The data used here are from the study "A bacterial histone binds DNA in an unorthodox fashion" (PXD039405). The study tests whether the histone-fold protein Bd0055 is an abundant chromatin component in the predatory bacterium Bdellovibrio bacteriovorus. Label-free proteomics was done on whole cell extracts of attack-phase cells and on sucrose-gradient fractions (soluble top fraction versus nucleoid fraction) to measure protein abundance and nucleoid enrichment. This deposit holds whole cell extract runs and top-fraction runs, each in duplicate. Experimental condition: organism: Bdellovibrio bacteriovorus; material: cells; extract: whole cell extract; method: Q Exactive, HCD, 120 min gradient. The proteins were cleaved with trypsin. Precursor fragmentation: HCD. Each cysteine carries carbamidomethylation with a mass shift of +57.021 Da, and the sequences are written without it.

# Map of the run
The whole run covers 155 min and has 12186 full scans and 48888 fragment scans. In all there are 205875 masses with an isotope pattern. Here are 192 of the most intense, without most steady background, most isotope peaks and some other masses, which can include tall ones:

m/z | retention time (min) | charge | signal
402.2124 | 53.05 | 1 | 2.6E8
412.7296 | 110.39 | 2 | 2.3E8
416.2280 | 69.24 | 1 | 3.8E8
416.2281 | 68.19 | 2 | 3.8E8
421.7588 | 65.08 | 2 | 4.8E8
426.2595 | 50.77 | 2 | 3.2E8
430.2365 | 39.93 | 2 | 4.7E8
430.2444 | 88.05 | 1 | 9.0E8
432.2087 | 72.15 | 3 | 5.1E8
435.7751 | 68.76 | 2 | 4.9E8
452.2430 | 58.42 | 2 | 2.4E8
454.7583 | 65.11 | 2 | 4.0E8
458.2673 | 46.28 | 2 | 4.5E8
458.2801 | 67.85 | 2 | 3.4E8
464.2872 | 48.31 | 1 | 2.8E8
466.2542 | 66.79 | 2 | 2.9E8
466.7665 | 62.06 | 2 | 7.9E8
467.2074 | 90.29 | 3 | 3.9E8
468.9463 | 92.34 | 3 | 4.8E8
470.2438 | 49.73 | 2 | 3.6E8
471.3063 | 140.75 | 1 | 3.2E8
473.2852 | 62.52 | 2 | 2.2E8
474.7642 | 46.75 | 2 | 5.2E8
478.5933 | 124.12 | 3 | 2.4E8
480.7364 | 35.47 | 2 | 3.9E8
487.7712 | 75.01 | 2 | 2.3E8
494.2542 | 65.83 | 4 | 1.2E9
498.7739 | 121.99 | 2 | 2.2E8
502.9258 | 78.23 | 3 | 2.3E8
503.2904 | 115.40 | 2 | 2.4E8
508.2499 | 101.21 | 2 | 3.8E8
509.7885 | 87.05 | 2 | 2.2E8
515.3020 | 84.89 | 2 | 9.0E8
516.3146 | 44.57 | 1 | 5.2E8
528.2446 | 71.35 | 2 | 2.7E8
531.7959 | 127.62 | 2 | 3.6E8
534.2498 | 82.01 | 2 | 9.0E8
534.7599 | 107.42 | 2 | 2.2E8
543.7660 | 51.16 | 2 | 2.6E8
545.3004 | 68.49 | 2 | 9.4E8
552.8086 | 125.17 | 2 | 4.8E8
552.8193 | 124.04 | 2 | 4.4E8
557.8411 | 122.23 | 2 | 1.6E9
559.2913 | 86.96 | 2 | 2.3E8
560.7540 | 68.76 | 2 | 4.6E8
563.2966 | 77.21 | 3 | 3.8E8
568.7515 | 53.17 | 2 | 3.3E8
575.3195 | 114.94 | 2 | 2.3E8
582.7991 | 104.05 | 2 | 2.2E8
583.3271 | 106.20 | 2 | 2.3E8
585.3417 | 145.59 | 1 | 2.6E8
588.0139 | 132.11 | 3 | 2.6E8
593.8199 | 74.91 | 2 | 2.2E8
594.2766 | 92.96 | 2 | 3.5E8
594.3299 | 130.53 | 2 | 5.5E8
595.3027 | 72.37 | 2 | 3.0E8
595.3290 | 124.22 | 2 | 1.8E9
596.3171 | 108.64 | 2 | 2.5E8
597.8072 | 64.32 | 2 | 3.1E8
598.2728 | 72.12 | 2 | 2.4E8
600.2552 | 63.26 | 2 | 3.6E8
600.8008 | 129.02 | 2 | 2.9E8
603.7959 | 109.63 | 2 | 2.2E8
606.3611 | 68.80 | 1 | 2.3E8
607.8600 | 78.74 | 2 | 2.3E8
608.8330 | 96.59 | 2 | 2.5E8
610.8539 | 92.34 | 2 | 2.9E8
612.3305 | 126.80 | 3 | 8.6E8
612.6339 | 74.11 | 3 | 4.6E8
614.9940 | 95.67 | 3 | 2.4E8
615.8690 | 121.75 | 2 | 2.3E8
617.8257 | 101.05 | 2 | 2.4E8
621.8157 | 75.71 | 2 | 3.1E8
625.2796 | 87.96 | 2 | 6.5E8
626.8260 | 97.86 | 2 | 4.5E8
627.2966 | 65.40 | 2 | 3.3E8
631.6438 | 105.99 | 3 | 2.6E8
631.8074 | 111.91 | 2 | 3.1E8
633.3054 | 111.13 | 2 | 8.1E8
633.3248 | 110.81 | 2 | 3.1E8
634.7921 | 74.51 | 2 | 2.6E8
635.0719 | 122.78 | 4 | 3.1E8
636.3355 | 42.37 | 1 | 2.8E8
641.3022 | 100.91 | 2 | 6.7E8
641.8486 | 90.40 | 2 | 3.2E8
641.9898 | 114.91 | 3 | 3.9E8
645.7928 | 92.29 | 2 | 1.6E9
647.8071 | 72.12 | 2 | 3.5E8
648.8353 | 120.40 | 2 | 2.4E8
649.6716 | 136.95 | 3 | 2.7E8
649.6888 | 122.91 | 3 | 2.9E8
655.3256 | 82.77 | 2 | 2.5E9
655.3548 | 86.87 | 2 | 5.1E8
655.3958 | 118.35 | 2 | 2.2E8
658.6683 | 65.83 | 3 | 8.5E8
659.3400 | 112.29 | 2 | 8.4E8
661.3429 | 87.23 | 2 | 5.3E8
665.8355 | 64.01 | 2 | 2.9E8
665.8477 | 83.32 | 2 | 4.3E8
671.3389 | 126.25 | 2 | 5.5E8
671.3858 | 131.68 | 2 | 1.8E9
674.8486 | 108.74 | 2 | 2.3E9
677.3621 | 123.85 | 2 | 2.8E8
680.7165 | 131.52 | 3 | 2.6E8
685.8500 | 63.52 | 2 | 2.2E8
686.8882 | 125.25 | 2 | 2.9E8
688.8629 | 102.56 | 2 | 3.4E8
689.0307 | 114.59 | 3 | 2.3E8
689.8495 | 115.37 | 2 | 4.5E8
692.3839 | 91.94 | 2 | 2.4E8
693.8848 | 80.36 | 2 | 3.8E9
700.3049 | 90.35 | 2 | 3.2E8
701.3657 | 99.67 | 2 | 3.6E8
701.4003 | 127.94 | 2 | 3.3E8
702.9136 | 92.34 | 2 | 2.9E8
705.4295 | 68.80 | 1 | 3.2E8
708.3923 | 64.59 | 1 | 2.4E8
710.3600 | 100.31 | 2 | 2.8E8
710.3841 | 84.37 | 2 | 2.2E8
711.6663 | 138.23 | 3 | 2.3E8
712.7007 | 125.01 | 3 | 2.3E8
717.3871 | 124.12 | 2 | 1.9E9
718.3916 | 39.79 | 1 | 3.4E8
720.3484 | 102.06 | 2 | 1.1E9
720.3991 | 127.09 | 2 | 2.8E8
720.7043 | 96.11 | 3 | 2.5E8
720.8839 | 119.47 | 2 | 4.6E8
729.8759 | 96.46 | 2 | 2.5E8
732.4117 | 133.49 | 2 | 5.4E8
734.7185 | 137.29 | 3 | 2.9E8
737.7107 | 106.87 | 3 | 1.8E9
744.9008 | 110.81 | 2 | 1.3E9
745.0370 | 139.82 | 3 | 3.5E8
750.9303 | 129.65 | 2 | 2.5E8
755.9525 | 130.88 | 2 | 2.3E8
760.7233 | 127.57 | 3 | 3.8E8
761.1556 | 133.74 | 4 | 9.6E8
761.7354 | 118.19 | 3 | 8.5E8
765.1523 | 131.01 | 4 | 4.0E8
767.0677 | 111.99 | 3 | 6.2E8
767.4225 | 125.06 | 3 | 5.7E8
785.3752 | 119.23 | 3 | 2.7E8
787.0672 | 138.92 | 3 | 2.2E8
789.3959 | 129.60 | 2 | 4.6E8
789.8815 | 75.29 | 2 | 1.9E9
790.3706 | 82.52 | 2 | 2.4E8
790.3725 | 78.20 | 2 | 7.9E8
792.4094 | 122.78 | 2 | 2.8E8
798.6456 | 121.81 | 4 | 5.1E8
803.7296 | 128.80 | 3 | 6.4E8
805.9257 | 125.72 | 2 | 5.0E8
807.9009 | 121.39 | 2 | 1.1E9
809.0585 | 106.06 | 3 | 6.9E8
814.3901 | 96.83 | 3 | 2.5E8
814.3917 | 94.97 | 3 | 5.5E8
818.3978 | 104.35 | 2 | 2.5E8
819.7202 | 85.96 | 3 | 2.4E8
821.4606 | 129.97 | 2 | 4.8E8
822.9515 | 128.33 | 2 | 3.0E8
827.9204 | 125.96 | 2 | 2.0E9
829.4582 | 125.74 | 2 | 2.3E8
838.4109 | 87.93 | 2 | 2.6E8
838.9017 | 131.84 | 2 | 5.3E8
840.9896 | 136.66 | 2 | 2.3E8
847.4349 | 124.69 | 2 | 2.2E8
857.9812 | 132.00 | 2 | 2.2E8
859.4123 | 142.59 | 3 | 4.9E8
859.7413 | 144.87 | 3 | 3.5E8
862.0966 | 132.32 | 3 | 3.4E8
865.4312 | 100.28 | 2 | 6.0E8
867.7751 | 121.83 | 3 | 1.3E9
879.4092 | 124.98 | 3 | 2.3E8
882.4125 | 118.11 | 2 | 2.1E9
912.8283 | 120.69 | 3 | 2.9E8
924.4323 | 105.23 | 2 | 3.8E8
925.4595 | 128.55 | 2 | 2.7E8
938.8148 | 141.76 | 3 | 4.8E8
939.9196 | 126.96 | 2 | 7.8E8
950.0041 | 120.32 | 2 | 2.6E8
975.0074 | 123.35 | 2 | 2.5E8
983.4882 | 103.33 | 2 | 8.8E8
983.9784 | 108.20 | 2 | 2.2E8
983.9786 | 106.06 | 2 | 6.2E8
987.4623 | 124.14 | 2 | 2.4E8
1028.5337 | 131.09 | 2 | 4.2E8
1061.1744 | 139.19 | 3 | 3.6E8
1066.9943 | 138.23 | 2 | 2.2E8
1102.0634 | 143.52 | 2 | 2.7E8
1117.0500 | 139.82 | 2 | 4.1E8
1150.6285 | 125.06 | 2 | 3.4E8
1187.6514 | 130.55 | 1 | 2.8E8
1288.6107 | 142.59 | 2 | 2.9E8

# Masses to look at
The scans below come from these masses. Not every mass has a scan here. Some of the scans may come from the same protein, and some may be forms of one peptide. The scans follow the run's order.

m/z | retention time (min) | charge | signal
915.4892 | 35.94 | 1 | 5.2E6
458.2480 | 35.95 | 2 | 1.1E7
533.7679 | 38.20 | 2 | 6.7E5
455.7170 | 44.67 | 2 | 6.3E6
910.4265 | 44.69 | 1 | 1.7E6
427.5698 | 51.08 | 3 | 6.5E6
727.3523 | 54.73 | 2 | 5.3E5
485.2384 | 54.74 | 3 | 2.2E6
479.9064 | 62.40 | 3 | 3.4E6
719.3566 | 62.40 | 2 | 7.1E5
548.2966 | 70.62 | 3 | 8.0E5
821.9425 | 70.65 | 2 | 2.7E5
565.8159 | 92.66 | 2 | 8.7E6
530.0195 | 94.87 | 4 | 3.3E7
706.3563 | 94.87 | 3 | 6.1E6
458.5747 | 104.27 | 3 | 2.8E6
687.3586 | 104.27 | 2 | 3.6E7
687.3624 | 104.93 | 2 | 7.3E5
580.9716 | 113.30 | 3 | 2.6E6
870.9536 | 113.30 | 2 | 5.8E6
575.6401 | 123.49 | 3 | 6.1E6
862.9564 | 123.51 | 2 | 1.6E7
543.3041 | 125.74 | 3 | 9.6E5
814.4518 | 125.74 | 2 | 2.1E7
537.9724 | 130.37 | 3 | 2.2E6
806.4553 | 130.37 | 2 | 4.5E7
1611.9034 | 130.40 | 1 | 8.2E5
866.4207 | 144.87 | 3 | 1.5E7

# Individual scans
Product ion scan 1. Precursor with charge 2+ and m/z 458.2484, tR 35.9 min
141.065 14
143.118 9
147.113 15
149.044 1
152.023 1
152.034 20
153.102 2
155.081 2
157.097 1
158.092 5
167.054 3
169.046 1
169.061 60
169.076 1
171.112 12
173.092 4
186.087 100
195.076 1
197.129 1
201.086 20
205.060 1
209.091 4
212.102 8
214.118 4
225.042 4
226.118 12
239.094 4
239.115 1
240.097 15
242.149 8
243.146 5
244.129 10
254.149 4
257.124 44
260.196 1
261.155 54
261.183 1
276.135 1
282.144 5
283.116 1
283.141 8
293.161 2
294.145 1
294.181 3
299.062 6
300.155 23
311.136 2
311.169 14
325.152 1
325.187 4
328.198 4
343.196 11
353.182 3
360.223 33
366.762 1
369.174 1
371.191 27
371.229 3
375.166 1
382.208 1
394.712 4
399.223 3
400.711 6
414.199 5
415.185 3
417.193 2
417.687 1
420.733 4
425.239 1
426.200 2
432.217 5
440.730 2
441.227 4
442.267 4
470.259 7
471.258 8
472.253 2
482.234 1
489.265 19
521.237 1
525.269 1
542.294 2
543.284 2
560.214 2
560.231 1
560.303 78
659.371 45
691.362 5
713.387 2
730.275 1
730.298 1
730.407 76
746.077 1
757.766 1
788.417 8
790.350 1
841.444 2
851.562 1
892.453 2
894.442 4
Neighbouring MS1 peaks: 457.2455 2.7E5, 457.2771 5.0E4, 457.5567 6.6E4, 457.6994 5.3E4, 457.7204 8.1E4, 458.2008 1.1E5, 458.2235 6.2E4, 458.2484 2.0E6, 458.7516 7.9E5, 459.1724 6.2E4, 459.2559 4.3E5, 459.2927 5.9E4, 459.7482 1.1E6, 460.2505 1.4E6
Proposed sequence: GQAVAEVNK, 99%
Protein: Pyruvate, phosphate dikinase (ppdK, Q6MNT6)
Peak annotations: 147.11 is y1 | 261.16 is y2 | 360.22 is y3 | 489.27 is y4 | 560.30 is y5 | 659.37 is y6 | 730.41 is y7 | 186.09 is b2 | 257.12 is b3 | 243.15 is y2-H2O | 244.13 is y2-NH3 | 343.20 is y3-NH3 | 471.26 is y4-H2O | 542.29 is y5-H2O | 713.39 is y7-NH3 | 841.44 is y8-NH3 | 420.73 is y8-H2O^2+ | 169.06 is b2-NH3 | 239.12 is b3-H2O | 240.10 is b3-NH3 | 158.09 is a2 | 143.12 is internal AV-CO | 171.11 is internal AV | 173.09 is internal AE-CO | 201.09 is internal AE | 214.12 is internal VN | 242.15 is internal AVA | 282.14 is internal VAE-H2O | 300.16 is internal VAE | 371.19 is internal AVAE | 399.22 is internal VAEV | 414.20 is internal AEVN

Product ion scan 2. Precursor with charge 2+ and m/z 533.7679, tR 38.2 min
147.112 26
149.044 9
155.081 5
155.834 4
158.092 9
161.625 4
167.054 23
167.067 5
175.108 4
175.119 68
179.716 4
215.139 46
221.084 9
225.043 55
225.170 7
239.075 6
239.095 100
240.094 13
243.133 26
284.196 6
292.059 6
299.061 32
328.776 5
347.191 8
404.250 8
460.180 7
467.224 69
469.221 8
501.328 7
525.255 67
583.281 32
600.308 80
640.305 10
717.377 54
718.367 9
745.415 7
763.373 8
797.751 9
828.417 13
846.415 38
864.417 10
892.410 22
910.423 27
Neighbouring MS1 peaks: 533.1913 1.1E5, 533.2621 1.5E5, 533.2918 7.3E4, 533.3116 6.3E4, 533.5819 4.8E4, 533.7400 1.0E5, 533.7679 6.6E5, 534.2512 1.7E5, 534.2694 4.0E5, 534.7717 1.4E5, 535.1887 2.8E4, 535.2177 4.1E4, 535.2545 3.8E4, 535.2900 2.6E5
Proposed sequence: RLNTDYER, 95%
Protein: Pyruvate, phosphate dikinase (ppdK, Q6MNT6)
Peak annotations: 175.12 is y1 | 467.22 is y3 | 910.42 is y7 | 600.31 is b5 | 763.37 is b6 | 892.41 is b7 | 158.09 is y1-NH3 | 583.28 is b5-NH3 | 864.42 is a7 | 525.26 is prec-NH3^2+

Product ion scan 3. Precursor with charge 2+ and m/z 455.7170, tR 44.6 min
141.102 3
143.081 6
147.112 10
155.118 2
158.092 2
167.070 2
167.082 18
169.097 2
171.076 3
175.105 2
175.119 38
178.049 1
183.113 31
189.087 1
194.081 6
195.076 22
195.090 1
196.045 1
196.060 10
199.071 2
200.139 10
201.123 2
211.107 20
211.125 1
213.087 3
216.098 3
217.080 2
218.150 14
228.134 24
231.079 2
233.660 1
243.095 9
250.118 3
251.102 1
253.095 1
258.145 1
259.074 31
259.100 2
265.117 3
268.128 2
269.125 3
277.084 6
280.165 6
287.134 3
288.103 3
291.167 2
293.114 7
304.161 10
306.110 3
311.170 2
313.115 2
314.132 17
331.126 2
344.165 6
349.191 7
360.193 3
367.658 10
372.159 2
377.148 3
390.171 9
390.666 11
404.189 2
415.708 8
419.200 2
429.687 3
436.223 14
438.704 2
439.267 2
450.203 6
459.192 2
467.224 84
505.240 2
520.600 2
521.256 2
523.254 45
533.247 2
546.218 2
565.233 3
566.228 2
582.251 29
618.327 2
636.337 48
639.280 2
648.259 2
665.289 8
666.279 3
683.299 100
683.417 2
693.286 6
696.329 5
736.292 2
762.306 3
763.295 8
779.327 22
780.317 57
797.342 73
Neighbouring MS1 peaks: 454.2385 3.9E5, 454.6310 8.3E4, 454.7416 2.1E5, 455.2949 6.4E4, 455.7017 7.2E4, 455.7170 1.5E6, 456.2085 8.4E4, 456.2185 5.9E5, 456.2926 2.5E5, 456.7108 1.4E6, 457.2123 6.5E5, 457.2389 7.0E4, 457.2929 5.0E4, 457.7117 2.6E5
Proposed sequence: LNTDYER, 99%
Protein: Pyruvate, phosphate dikinase (ppdK, Q6MNT6)
Peak annotations: 175.12 is y1 | 304.16 is y2 | 467.22 is y3 | 582.25 is y4 | 683.30 is y5 | 797.34 is y6 | 228.13 is b2 | 158.09 is y1-NH3 | 287.13 is y2-NH3 | 450.20 is y3-NH3 | 665.29 is y5-H2O | 666.28 is y5-NH3 | 779.33 is y6-H2O | 780.32 is y6-NH3 | 390.17 is y6-H2O^2+ | 390.67 is y6-NH3^2+ | 211.11 is b2-NH3 | 311.17 is b3-H2O | 200.14 is a2 | 189.09 is internal TD-CO | 199.07 is internal TD-H2O | 216.10 is internal NT | 217.08 is internal TD | 265.12 is internal YE-CO | 293.11 is internal YE | 313.12 is internal NTD-H2O | 331.13 is internal NTD
Probable second peptide in the scan: EM(ox)ISSMAK (2+, m/z 456.71): 147.11 is y1 | 218.15 is y2 | 277.08 is b2 | 349.19 is y3 | 436.22 is y4 | 523.25 is y5 | 636.34 is y6

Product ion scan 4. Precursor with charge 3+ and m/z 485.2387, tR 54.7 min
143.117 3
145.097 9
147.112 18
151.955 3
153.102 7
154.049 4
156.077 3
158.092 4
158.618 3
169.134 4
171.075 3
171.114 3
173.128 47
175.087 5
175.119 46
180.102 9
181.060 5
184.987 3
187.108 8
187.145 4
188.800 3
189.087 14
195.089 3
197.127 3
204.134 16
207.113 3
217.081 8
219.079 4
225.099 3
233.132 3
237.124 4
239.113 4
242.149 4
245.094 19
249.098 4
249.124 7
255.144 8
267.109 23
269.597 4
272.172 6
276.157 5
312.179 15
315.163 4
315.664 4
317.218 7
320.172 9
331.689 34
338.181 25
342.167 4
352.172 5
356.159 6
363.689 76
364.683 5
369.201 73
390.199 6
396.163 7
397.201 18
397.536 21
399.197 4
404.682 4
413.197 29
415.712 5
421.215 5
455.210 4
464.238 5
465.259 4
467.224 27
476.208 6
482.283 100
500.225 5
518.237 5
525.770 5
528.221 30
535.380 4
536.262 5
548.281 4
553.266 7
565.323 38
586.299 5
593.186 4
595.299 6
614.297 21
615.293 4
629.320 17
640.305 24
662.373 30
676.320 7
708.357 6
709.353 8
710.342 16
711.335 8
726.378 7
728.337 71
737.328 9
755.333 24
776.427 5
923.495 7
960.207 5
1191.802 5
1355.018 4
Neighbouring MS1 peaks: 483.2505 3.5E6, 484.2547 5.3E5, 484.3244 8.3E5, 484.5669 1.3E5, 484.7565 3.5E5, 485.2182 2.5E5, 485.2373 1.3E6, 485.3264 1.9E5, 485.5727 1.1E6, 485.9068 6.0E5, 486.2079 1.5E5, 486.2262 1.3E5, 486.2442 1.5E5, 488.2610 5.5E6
Proposed sequence: SLHEFNPM(ox)LGHR, 99%
Protein: Pyruvate, phosphate dikinase (ppdK, Q6MNT6)
Peak annotations: 175.12 is y1 | 312.18 is y2 | 369.20 is y3 | 482.28 is y4 | 629.32 is y5 | 315.16 is y5^2+ | 726.38 is y6 | 363.69 is y6^2+ | 338.18 is b3 | 467.22 is b4 | 614.30 is b5 | 728.34 is b6 | 413.20 is b7^2+ | 640.31 is b11^2+ | 158.09 is y1-NH3 | 352.17 is y3-NH3 | 465.26 is y4-NH3 | 233.13 is y4-NH3^2+ | 565.32 is y5-CH4SO | 662.37 is y6-CH4SO | 709.35 is y6-NH3 | 331.69 is y6-CH4SO^2+ | 320.17 is b3-H2O | 356.16 is b6-NH3^2+ | 404.68 is b7-NH3^2+ | 173.13 is a2 | 586.30 is a5 | 143.12 is internal LG-CO | 171.11 is internal LG | 195.09 is internal GH | 239.11 is internal HE-CO | 245.09 is internal PM(ox) | 249.10 is internal HE-H2O | 267.11 is internal HE | 455.21 is internal M(ox)LGH | 528.22 is internal HEFN

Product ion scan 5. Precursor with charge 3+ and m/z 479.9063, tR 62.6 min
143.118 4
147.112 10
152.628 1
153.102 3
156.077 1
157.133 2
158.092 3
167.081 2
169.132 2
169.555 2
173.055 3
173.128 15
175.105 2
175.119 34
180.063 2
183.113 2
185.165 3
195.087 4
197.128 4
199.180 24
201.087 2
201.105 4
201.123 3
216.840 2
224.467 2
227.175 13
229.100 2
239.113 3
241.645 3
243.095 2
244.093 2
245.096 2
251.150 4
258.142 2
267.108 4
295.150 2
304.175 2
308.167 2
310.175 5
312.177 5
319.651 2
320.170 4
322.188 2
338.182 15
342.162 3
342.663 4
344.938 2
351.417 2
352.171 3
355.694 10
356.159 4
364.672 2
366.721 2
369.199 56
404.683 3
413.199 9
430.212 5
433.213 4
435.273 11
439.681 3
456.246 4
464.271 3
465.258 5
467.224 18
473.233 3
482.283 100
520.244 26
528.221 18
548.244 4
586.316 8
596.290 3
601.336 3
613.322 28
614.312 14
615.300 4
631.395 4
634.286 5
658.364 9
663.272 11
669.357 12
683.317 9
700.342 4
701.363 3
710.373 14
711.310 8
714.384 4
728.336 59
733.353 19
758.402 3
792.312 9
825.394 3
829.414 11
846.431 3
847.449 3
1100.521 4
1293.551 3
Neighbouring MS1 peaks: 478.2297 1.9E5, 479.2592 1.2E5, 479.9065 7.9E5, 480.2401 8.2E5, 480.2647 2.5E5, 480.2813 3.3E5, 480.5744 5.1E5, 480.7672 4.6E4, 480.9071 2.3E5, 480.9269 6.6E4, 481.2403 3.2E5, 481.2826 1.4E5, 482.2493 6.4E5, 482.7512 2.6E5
Against scan 4, this peptide measures about 16.00 Da lighter. The peaks in common include that scan's b3, b4, b6, b7^2+, y1, y2, y3 and y4. Moved by the same mass, divided by the ion's charge: scan 4's y5 to 613.32, y6 to 710.37, y6^2+ to 355.69.
Proposed sequence: SLHEFNPMLGHR, 99%
Protein: Pyruvate, phosphate dikinase (ppdK, Q6MNT6)
Peak annotations: 175.12 is y1 | 312.18 is y2 | 369.20 is y3 | 482.28 is y4 | 241.65 is y4^2+ | 613.32 is y5 | 710.37 is y6 | 355.69 is y6^2+ | 1100.52 is y9 | 201.12 is b2 | 338.18 is b3 | 467.22 is b4 | 728.34 is b6 | 364.67 is b6^2+ | 825.39 is b7 | 413.20 is b7^2+ | 158.09 is y1-NH3 | 295.15 is y2-NH3 | 352.17 is y3-NH3 | 464.27 is y4-H2O | 465.26 is y4-NH3 | 183.11 is b2-H2O | 320.17 is b3-H2O | 711.31 is b6-NH3 | 356.16 is b6-NH3^2+ | 404.68 is b7-NH3^2+ | 173.13 is a2 | 700.34 is a6 | 195.09 is internal GH | 201.11 is internal PM-CO | 229.10 is internal PM | 239.11 is internal HE-CO | 251.15 is internal LH | 267.11 is internal HE | 528.22 is internal HEFN

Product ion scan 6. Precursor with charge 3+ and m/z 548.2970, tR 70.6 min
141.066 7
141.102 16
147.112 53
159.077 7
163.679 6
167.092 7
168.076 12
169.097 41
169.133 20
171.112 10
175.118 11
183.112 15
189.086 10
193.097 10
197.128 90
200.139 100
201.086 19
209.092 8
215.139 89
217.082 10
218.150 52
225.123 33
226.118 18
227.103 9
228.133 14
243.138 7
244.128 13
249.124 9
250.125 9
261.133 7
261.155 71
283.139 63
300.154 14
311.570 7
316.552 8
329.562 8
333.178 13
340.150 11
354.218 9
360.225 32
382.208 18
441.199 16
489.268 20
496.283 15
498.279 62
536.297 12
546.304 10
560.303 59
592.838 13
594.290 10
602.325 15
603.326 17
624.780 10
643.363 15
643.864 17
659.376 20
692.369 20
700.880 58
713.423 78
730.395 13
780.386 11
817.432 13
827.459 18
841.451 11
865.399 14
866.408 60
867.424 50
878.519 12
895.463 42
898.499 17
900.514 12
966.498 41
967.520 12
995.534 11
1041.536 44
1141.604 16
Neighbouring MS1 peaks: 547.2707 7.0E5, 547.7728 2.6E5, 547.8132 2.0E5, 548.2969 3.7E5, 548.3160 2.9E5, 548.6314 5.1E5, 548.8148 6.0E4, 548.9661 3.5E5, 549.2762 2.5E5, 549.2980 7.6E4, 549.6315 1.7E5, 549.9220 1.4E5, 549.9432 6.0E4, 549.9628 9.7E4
Compared with scan 1, the neutral mass is about 727.39 Da heavier. The peaks in common include scan 1's y1, y2, y3, y4, y5, y6 and y7.
Proposed sequence: ELDTLRGQAVAEVNK, 99%
Protein: Pyruvate, phosphate dikinase (ppdK, Q6MNT6)
Peak annotations: 147.11 is y1 | 261.16 is y2 | 360.23 is y3 | 489.27 is y4 | 560.30 is y5 | 659.38 is y6 | 730.40 is y7 | 536.30 is y10^2+ | 592.84 is y11^2+ | 643.36 is y12^2+ | 700.88 is y13^2+ | 243.14 is b2 | 244.13 is y2-NH3 | 841.45 is y8-NH3 | 692.37 is y13-NH3^2+ | 225.12 is b2-H2O | 340.15 is b3-H2O | 441.20 is b4-H2O | 895.46 is b8-H2O | 966.50 is b9-H2O | 215.14 is a2 | 300.15 is internal VAE | 643.86 is y12^2+ isotope

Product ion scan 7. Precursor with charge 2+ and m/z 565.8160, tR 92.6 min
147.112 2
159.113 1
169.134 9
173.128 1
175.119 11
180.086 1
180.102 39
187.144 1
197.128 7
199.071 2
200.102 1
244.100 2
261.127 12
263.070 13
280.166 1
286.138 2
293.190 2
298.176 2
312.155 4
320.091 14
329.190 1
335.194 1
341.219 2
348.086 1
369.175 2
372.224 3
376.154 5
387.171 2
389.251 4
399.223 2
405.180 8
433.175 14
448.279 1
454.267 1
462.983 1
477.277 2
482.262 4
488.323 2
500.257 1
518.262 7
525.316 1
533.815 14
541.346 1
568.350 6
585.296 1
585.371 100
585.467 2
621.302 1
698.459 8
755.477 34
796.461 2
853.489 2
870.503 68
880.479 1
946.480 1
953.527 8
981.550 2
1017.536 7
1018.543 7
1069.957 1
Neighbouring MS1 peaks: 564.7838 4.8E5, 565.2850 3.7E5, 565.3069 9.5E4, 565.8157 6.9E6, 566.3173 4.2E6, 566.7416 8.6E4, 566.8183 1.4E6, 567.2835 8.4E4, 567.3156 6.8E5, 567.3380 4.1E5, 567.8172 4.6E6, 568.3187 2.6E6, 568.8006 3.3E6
Proposed sequence: IM(ox)DGLPVTIR, 99%
Protein: Pyruvate, phosphate dikinase (ppdK, Q6MNT6)
Peak annotations: 175.12 is y1 | 389.25 is y3 | 488.32 is y4 | 585.37 is y5 | 293.19 is y5^2+ | 698.46 is y6 | 755.48 is y7 | 870.50 is y8 | 1017.54 is y9 | 261.13 is b2 | 376.15 is b3 | 433.18 is b4 | 372.22 is y3-NH3 | 568.35 is y5-NH3 | 341.22 is y6-NH3^2+ | 197.13 is b2-CH4SO | 312.16 is b3-CH4SO | 369.18 is b4-CH4SO | 482.26 is b5-CH4SO | 405.18 is a4 | 533.82 is prec-CH4SO^2+ | 263.07 is internal M(ox)D | 280.17 is internal PVT-H2O | 286.14 is internal DGL | 298.18 is internal PVT | 320.09 is internal M(ox)DG | 1018.54 is y9 isotope

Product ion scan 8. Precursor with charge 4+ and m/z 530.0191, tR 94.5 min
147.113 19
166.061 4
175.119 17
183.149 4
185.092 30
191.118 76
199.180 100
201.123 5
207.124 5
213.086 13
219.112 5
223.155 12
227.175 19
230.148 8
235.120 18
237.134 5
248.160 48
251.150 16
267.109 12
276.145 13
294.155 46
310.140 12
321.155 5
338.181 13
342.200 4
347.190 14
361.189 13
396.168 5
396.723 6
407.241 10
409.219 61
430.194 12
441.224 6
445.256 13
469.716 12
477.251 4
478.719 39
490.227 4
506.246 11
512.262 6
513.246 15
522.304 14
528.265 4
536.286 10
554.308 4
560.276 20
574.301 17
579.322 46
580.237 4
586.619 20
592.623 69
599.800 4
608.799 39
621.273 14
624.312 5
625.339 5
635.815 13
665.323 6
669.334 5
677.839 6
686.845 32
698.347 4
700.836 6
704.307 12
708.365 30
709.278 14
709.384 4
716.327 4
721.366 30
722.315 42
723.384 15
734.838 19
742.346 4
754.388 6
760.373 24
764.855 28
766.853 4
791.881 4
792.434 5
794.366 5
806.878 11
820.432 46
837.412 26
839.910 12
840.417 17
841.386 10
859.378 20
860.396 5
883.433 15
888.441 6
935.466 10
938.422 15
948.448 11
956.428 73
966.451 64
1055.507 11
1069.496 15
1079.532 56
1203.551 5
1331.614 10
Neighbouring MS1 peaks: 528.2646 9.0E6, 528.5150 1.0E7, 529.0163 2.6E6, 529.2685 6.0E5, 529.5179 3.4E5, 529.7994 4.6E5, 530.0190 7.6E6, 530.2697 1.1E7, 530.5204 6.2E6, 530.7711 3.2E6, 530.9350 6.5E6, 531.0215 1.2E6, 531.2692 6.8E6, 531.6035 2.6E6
Proposed sequence: LLDPPLHEFVPHTDEETK, 99%
Protein: Pyruvate, phosphate dikinase (ppdK, Q6MNT6)
Peak annotations: 147.11 is y1 | 248.16 is y2 | 506.25 is y4 | 621.27 is y5 | 722.32 is y6 | 859.38 is y7 | 430.19 is y7^2+ | 956.43 is y8 | 478.72 is y8^2+ | 1055.51 is y9 | 1331.61 is y11 | 734.84 is y12^2+ | 490.23 is y12^3+ | 839.91 is y14^2+ | 560.28 is y14^3+ | 888.44 is y15^2+ | 592.62 is y15^3+ | 227.18 is b2 | 342.20 is b3 | 230.15 is y2-H2O | 704.31 is y6-H2O | 938.42 is y8-H2O | 469.72 is y8-H2O^2+ | 199.18 is a2 | 310.14 is internal DPP | 445.26 is internal PPLH | 513.25 is internal HEFV | 574.30 is internal PPLHE | 580.24 is internal PHTDE | 624.31 is internal PLHEF | 709.28 is internal PHTDEE | 721.37 is internal PPLHEF | 723.38 is internal PLHEFV | 840.42 is y14^2+ isotope
Probable second peptide in the scan: AFGVHIEEEGLAYR (3+, m/z 530.94): 175.12 is y1 | 219.11 is b2 | 338.18 is y2 | 409.22 is y3 | 512.26 is b5 | 522.30 is y4 | 579.32 is y5 | 708.37 is y6 | 754.39 is b7 | 837.41 is y7 | 883.43 is b8 | 966.45 is y8 | 1069.50 is b10 | 1079.53 is y9

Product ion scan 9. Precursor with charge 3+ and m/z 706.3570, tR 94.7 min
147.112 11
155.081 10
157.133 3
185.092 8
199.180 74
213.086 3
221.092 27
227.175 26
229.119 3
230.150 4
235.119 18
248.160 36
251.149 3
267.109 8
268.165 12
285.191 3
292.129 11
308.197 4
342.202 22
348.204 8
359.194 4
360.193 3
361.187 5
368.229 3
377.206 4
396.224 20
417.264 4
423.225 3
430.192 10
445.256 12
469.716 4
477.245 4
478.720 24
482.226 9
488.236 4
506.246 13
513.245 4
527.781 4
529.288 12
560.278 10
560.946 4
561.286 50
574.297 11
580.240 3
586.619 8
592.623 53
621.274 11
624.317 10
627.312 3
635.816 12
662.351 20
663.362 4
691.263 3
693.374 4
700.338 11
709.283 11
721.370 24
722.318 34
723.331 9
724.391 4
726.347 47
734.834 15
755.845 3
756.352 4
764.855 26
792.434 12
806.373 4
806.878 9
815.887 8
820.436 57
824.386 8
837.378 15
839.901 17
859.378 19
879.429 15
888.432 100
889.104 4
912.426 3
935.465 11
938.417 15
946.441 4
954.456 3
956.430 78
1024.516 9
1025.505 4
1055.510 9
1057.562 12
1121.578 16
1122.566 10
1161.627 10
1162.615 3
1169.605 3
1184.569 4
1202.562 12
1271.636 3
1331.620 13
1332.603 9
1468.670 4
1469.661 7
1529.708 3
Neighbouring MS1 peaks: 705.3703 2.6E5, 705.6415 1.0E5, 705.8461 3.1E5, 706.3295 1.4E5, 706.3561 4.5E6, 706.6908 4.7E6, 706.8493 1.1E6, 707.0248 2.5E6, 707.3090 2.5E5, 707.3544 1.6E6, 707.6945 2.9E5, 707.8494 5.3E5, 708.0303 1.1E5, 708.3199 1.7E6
The same neutral mass as scan 8, in a different charge state and at about the same time. Recurring here: scan 8's y8, y8^2+, y9, y11, y12^2+, y14^2+, y15^2+ and y15^3+.
Proposed sequence: LLDPPLHEFVPHTDEETK, 99%
Protein: Pyruvate, phosphate dikinase (ppdK, Q6MNT6)
Peak annotations: 147.11 is y1 | 248.16 is y2 | 377.21 is y3 | 506.25 is y4 | 621.27 is y5 | 722.32 is y6 | 859.38 is y7 | 430.19 is y7^2+ | 956.43 is y8 | 478.72 is y8^2+ | 1055.51 is y9 | 1202.56 is y10 | 1331.62 is y11 | 1468.67 is y12 | 734.83 is y12^2+ | 839.90 is y14^2+ | 888.43 is y15^2+ | 592.62 is y15^3+ | 227.18 is b2 | 342.20 is b3 | 1161.63 is b10 | 935.47 is b16^2+ | 230.15 is y2-H2O | 359.19 is y3-H2O | 488.24 is y4-H2O | 938.42 is y8-H2O | 469.72 is y8-H2O^2+ | 1184.57 is y10-H2O | 879.43 is y15-H2O^2+ | 199.18 is a2 | 185.09 is internal DP-CO | 213.09 is internal DP | 229.12 is internal LD | 235.12 is internal PH | 251.15 is internal LH | 267.11 is internal HE | 308.20 is internal PPL | 348.20 is internal PLH | 423.23 is internal LDPP | 445.26 is internal PPLH | 477.25 is internal PLHE | 513.25 is internal HEFV | 574.30 is internal PPLHE | 624.32 is internal PLHEF | 721.37 is internal PPLHEF | 1469.66 is y12 isotope

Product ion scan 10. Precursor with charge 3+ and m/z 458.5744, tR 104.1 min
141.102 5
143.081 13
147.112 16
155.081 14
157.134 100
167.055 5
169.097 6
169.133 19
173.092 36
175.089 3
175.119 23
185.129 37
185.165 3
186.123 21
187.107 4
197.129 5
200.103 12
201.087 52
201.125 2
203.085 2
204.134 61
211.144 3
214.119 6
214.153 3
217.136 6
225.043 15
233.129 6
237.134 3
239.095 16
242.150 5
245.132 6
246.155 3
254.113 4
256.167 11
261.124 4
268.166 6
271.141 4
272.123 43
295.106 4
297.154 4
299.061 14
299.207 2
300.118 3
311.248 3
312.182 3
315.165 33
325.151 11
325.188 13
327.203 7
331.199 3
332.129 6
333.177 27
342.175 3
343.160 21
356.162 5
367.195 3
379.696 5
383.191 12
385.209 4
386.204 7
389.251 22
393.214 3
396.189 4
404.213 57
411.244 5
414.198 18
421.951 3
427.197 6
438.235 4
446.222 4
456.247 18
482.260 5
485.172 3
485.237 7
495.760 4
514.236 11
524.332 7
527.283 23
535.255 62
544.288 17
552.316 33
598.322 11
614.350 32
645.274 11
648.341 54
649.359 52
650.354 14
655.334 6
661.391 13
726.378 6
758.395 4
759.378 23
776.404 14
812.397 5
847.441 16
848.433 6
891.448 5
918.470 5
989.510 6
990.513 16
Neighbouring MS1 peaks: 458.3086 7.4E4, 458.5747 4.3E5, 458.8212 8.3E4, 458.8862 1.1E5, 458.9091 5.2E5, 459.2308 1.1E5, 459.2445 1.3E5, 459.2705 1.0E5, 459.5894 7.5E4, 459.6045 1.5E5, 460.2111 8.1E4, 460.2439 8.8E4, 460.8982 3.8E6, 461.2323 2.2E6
Proposed sequence: AIAEAAAQLMAEGK, 99%
Protein: Pyruvate, phosphate dikinase (ppdK, Q6MNT6)
Peak annotations: 147.11 is y1 | 204.13 is y2 | 333.18 is y3 | 404.21 is y4 | 535.26 is y5 | 648.34 is y6 | 776.40 is y7 | 847.44 is y8 | 918.47 is y9 | 989.51 is y10 | 185.13 is b2 | 256.17 is b3 | 385.21 is b4 | 456.25 is b5 | 527.28 is b6 | 598.32 is b7 | 726.38 is b8 | 186.12 is y2-H2O | 187.11 is y2-NH3 | 315.17 is y3-H2O | 386.20 is y4-H2O | 758.40 is y7-H2O | 759.38 is y7-NH3 | 379.70 is y7-H2O^2+ | 367.20 is b4-H2O | 438.24 is b5-H2O | 157.13 is a2 | 143.08 is internal AA | 173.09 is internal AE-CO | 175.09 is internal MA-CO | 200.10 is internal AQ | 201.09 is internal AE | 203.09 is internal MA | 214.12 is internal AAA | 214.15 is internal QL-CO | 217.14 is internal LM-CO | 242.15 is internal QL | 245.13 is internal LM | 254.11 is internal AEA-H2O | 271.14 is internal AAQ | 272.12 is internal AEA | 332.13 is internal MAE | 342.18 is internal AAAQ | 343.16 is internal AEAA

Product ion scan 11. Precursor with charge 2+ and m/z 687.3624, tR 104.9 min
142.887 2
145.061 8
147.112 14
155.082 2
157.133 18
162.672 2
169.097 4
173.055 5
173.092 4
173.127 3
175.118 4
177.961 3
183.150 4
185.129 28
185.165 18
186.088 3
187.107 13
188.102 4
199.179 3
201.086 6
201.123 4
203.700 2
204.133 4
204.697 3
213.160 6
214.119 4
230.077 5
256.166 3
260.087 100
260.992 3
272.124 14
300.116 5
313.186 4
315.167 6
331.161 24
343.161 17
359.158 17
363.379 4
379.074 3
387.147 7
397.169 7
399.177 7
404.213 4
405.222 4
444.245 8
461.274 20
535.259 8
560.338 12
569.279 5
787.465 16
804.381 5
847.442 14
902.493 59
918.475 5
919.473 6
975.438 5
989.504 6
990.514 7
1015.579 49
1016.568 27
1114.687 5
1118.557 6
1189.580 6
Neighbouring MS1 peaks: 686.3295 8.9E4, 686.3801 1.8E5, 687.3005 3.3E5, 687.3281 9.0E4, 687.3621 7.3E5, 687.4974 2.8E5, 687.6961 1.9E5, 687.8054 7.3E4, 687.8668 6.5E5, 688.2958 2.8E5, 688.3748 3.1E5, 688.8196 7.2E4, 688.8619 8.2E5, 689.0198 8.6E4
The same neutral mass as scan 10, at another charge. The peaks in common include that scan's b3, y1, y2, y4, y5, y8, y9 and y10.
Proposed sequence: AIAEAAAQLMAEGK, 90%
Protein: Pyruvate, phosphate dikinase (ppdK, Q6MNT6)
Peak annotations: 147.11 is y1 | 204.13 is y2 | 404.21 is y4 | 535.26 is y5 | 847.44 is y8 | 918.48 is y9 | 989.50 is y10 | 1118.56 is y11 | 1189.58 is y12 | 185.13 is b2 | 256.17 is b3 | 187.11 is y2-NH3 | 315.17 is y3-H2O | 157.13 is a2 | 214.12 is internal AAA | 272.12 is internal AEA | 313.19 is internal AQL | 343.16 is internal AEAA | 990.51 is y10 isotope

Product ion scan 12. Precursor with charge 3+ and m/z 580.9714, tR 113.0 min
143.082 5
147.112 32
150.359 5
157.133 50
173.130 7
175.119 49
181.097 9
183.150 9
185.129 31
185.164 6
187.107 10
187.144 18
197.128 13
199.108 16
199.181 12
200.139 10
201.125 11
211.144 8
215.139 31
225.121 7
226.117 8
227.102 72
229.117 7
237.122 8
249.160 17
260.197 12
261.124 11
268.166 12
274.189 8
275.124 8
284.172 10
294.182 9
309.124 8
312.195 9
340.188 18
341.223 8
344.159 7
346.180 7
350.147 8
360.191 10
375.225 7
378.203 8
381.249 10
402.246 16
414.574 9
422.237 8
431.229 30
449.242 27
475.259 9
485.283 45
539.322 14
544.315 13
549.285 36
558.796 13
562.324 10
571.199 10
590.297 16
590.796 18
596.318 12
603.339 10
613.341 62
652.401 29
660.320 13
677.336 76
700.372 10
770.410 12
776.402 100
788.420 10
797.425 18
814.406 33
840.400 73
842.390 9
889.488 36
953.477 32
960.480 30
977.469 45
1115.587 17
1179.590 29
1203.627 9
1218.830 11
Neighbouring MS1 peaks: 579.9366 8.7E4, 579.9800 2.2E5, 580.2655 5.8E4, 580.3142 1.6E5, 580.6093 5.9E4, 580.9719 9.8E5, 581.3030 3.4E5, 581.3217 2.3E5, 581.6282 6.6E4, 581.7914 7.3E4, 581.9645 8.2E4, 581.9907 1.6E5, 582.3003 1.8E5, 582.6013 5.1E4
Proposed sequence: LAITYPEIYQM(ox)QVR, 99%
Protein: Pyruvate, phosphate dikinase (ppdK, Q6MNT6)
Peak annotations: 175.12 is y1 | 274.19 is y2 | 402.25 is y3 | 549.29 is y4 | 677.34 is y5 | 840.40 is y6 | 953.48 is y7 | 1179.59 is y9 | 590.30 is y9^2+ | 814.41 is y13^2+ | 185.13 is b2 | 562.32 is b5 | 788.42 is b7 | 485.28 is y4-CH4SO | 613.34 is y5-CH4SO | 660.32 is y5-NH3 | 776.40 is y6-CH4SO | 889.49 is y7-CH4SO | 1115.59 is y9-CH4SO | 381.25 is b4-H2O | 544.32 is b5-H2O | 770.41 is b7-H2O | 157.13 is a2 | 340.19 is internal PEI | 360.19 is internal ITY-H2O | 378.20 is internal ITY | 449.24 is internal AITY | 475.26 is internal ITYP | 590.80 is y9^2+ isotope

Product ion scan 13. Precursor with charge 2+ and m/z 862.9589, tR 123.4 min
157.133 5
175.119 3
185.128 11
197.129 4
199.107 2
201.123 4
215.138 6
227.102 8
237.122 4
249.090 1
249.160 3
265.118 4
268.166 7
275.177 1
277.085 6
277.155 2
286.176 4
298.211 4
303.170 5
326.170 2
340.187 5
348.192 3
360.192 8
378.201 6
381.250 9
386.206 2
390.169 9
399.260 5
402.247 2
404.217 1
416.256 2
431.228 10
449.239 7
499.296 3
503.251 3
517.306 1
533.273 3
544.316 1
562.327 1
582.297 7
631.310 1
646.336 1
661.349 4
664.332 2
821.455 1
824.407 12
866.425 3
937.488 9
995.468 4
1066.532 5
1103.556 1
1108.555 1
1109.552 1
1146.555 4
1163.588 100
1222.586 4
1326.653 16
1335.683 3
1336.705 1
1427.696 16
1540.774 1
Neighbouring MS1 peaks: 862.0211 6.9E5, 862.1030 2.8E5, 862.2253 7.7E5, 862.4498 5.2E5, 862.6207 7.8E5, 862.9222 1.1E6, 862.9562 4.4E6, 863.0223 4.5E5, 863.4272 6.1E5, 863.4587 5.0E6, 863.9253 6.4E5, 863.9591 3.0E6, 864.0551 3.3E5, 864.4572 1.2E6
Relative to scan 12, this peptide measures about 15.99 Da lighter. Recurring here: that scan's b2, b5, y1 and y3. Moved by the same mass, divided by the ion's charge: that scan's y5 to 661.35, y6 to 824.41, y7 to 937.49, y9 to 1163.59, y9^2+ to 582.30.
Proposed sequence: LAITYPEIYQMQVR, 99%
Protein: Pyruvate, phosphate dikinase (ppdK, Q6MNT6)
Peak annotations: 175.12 is y1 | 402.25 is y3 | 661.35 is y5 | 824.41 is y6 | 937.49 is y7 | 1066.53 is y8 | 1163.59 is y9 | 582.30 is y9^2+ | 1326.65 is y10 | 1427.70 is y11 | 1540.77 is y12 | 185.13 is b2 | 298.21 is b3 | 399.26 is b4 | 562.33 is b5 | 1146.56 is y9-NH3 | 381.25 is b4-H2O | 544.32 is b5-H2O | 157.13 is a2 | 197.13 is internal IT-H2O | 199.11 is internal PE-CO | 215.14 is internal IT | 227.10 is internal PE | 237.12 is internal TY-CO | 249.16 is internal IY-CO | 265.12 is internal TY | 268.17 is internal AIT-H2O | 277.16 is internal IY | 286.18 is internal AIT | 340.19 is internal PEI | 360.19 is internal ITY-H2O | 378.20 is internal ITY | 390.17 is internal YPE | 449.24 is internal AITY | 503.25 is internal YPEI | 631.31 is internal PEIYQ

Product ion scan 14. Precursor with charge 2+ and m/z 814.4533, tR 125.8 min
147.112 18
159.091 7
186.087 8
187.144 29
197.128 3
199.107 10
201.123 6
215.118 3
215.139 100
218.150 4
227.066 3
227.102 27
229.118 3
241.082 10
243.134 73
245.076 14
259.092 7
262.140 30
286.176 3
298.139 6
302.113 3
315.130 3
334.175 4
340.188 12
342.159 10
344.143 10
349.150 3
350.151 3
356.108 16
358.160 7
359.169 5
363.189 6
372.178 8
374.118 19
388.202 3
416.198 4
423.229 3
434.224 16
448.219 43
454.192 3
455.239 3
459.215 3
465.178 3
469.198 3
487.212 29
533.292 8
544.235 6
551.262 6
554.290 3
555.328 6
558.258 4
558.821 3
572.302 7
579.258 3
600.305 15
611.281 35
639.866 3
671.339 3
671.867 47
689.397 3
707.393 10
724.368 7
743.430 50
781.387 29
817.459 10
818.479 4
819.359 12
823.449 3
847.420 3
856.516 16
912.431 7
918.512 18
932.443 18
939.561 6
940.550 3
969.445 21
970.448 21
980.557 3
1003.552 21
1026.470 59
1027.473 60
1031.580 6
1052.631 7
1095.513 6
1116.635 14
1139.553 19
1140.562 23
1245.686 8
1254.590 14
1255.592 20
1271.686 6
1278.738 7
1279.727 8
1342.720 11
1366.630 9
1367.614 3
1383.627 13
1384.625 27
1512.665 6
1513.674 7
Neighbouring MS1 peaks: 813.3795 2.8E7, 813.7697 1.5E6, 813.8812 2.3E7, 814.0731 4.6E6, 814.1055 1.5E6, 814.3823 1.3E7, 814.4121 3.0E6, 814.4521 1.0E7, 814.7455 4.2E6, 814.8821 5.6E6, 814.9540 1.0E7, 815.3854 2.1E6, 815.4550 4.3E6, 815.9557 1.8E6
Proposed sequence: TLAPEIM(ox)IPLVATDK, 99%
Protein: Pyruvate, phosphate dikinase (ppdK, Q6MNT6)
Peak annotations: 147.11 is y1 | 262.14 is y2 | 363.19 is y3 | 434.22 is y4 | 533.29 is y5 | 743.43 is y7 | 856.52 is y8 | 1003.55 is y9 | 1116.64 is y10 | 558.82 is y10^2+ | 1245.69 is y11 | 1342.72 is y12 | 671.87 is y12^2+ | 707.39 is y13^2+ | 215.14 is b2 | 286.18 is b3 | 1052.63 is y10-CH4SO | 1278.74 is y12-CH4SO | 639.87 is y12-CH4SO^2+ | 197.13 is b2-H2O | 187.14 is a2 | 298.14 is internal APE | 340.19 is internal PEI | 600.31 is internal PEIM(ox)I

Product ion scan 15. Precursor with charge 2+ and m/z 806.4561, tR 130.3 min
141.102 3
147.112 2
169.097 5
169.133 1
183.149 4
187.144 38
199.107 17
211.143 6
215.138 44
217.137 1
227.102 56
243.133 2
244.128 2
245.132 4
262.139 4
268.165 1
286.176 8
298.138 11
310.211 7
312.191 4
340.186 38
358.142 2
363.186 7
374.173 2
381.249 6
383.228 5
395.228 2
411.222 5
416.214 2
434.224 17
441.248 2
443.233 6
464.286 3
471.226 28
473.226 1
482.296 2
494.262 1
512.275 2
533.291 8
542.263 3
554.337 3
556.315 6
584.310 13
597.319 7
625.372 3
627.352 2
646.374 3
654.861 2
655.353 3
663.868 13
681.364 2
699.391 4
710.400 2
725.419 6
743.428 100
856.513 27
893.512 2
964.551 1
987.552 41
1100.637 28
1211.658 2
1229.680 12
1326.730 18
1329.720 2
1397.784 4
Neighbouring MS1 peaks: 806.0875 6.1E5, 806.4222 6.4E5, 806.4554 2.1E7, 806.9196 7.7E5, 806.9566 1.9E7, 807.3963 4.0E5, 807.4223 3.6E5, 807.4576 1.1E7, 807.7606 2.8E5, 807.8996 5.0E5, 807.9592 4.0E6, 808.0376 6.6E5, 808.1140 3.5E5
Compared with scan 14, this peptide measures about 15.99 Da lighter. Shared peaks include scan 14's b3, y1, y2, y3, y4, y5, y7 and y8. Shifted by that mass, divided by the ion's charge: scan 14's y9 to 987.55, y10 to 1100.64, y11 to 1229.68, y12 to 1326.73, y12^2+ to 663.87.
Proposed sequence: TLAPEIMIPLVATDK, 99%
Protein: Pyruvate, phosphate dikinase (ppdK, Q6MNT6)
Peak annotations: 147.11 is y1 | 262.14 is y2 | 363.19 is y3 | 434.22 is y4 | 533.29 is y5 | 646.37 is y6 | 743.43 is y7 | 856.51 is y8 | 987.55 is y9 | 1100.64 is y10 | 1229.68 is y11 | 1326.73 is y12 | 663.87 is y12^2+ | 699.39 is y13^2+ | 215.14 is b2 | 286.18 is b3 | 383.23 is b4 | 512.28 is b5 | 244.13 is y2-H2O | 416.21 is y4-H2O | 725.42 is y7-H2O | 1211.66 is y11-H2O | 654.86 is y12-H2O^2+ | 655.35 is y12-NH3^2+ | 268.17 is b3-H2O | 494.26 is b5-H2O | 187.14 is a2 | 141.10 is internal AP-CO | 169.10 is internal AP | 183.15 is internal IP-CO | 199.11 is internal PE-CO | 211.14 is internal IP | 217.14 is internal IM-CO | 227.10 is internal PE | 243.13 is internal EI | 245.13 is internal IM | 298.14 is internal APE | 310.21 is internal PLV | 340.19 is internal PEI | 374.17 is internal EIM | 381.25 is internal PLVA | 411.22 is internal LAPE | 471.23 is internal PEIM | 482.30 is internal PLVAT | 584.31 is internal PEIMI | 597.32 is internal PLVATD | 681.36 is internal PEIMIP

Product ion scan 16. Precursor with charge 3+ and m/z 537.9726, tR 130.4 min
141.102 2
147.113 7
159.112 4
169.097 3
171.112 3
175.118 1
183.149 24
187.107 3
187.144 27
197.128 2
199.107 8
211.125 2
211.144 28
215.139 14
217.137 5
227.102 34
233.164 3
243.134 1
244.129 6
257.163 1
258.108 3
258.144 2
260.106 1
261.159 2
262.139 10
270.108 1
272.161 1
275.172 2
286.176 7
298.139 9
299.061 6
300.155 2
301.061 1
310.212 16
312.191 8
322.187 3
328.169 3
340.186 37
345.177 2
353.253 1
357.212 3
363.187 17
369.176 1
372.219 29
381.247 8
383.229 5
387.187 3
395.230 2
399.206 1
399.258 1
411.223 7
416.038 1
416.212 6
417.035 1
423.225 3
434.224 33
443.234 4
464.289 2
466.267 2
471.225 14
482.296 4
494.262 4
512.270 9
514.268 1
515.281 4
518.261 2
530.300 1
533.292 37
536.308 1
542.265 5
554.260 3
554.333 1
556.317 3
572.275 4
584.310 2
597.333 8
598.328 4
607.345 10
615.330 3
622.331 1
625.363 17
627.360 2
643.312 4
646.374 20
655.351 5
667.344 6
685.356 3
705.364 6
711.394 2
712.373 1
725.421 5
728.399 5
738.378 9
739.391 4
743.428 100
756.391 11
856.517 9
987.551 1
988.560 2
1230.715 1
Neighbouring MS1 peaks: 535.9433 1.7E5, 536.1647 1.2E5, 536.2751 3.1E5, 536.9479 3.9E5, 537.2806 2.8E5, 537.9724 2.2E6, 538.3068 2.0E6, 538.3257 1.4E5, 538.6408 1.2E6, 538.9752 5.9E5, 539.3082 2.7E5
Same neutral mass as scan 15, at another charge and at about the same time. The peaks in common include that scan's y2, y3, y4, y5, y6, y7, y8 and y9.
Proposed sequence: TLAPEIMIPLVATDK, 99%
Protein: Pyruvate, phosphate dikinase (ppdK, Q6MNT6)
Peak annotations: 147.11 is y1 | 262.14 is y2 | 363.19 is y3 | 434.22 is y4 | 533.29 is y5 | 646.37 is y6 | 743.43 is y7 | 372.22 is y7^2+ | 856.52 is y8 | 987.55 is y9 | 215.14 is b2 | 286.18 is b3 | 383.23 is b4 | 512.27 is b5 | 756.39 is b7 | 244.13 is y2-H2O | 345.18 is y3-H2O | 416.21 is y4-H2O | 515.28 is y5-H2O | 258.14 is y5-H2O^2+ | 725.42 is y7-H2O | 655.35 is y12-NH3^2+ | 197.13 is b2-H2O | 494.26 is b5-H2O | 607.35 is b6-H2O | 738.38 is b7-H2O | 187.14 is a2 | 728.40 is a7 | 141.10 is internal AP-CO | 169.10 is internal AP | 171.11 is internal VA | 183.15 is internal IP-CO | 199.11 is internal PE-CO | 211.14 is internal IP | 227.10 is internal PE | 243.13 is internal EI | 272.16 is internal VAT | 298.14 is internal APE | 310.21 is internal PLV | 340.19 is internal PEI | 381.25 is internal PLVA | 387.19 is internal VATD | 411.22 is internal LAPE | 471.23 is internal PEIM | 482.30 is internal PLVAT | 584.31 is internal PEIMI | 988.56 is y9 isotope

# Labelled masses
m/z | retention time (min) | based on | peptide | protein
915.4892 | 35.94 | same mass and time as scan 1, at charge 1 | GQAVAEVNK | ppdK
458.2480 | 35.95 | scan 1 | GQAVAEVNK | ppdK
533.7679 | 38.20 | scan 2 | RLNTDYER | ppdK
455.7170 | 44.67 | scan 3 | LNTDYER | ppdK
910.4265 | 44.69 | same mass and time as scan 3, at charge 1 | LNTDYER | ppdK
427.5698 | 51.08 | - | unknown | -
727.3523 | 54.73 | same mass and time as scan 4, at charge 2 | SLHEFNPM(ox)LGHR | ppdK
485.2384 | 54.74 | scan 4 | SLHEFNPM(ox)LGHR | ppdK
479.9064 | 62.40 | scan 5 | SLHEFNPMLGHR | ppdK
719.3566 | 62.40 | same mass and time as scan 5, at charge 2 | SLHEFNPMLGHR | ppdK
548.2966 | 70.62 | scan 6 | ELDTLRGQAVAEVNK | ppdK
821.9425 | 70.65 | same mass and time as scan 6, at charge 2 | ELDTLRGQAVAEVNK | ppdK
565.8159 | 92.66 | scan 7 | IM(ox)DGLPVTIR | ppdK
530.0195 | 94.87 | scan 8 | LLDPPLHEFVPHTDEETK | ppdK
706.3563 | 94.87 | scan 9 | LLDPPLHEFVPHTDEETK | ppdK
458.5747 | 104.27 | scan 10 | AIAEAAAQLMAEGK | ppdK
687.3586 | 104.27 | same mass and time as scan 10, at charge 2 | AIAEAAAQLMAEGK | ppdK
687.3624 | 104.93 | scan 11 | AIAEAAAQLMAEGK | ppdK
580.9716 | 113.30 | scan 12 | LAITYPEIYQM(ox)QVR | ppdK
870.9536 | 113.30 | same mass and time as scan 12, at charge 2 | LAITYPEIYQM(ox)QVR | ppdK
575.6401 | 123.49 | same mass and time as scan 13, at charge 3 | LAITYPEIYQMQVR | ppdK
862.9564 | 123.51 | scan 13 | LAITYPEIYQMQVR | ppdK
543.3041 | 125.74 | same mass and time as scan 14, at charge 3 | TLAPEIM(ox)IPLVATDK | ppdK
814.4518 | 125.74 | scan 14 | TLAPEIM(ox)IPLVATDK | ppdK
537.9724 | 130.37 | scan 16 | TLAPEIMIPLVATDK | ppdK
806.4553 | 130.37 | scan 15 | TLAPEIMIPLVATDK | ppdK
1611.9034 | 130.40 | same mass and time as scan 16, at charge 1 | TLAPEIMIPLVATDK | ppdK
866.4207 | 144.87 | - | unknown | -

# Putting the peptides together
- Scans 1, 2, 3, 4, 5, 6, 7, 8, 9, 10, 11, 12, 13, 14, 15 and 16: 10 peptides of Pyruvate, phosphate dikinase (ppdK, Q6MNT6). These scans cover residues 635-662, 667-674, 681-692 and 696-753 of its 903 residues.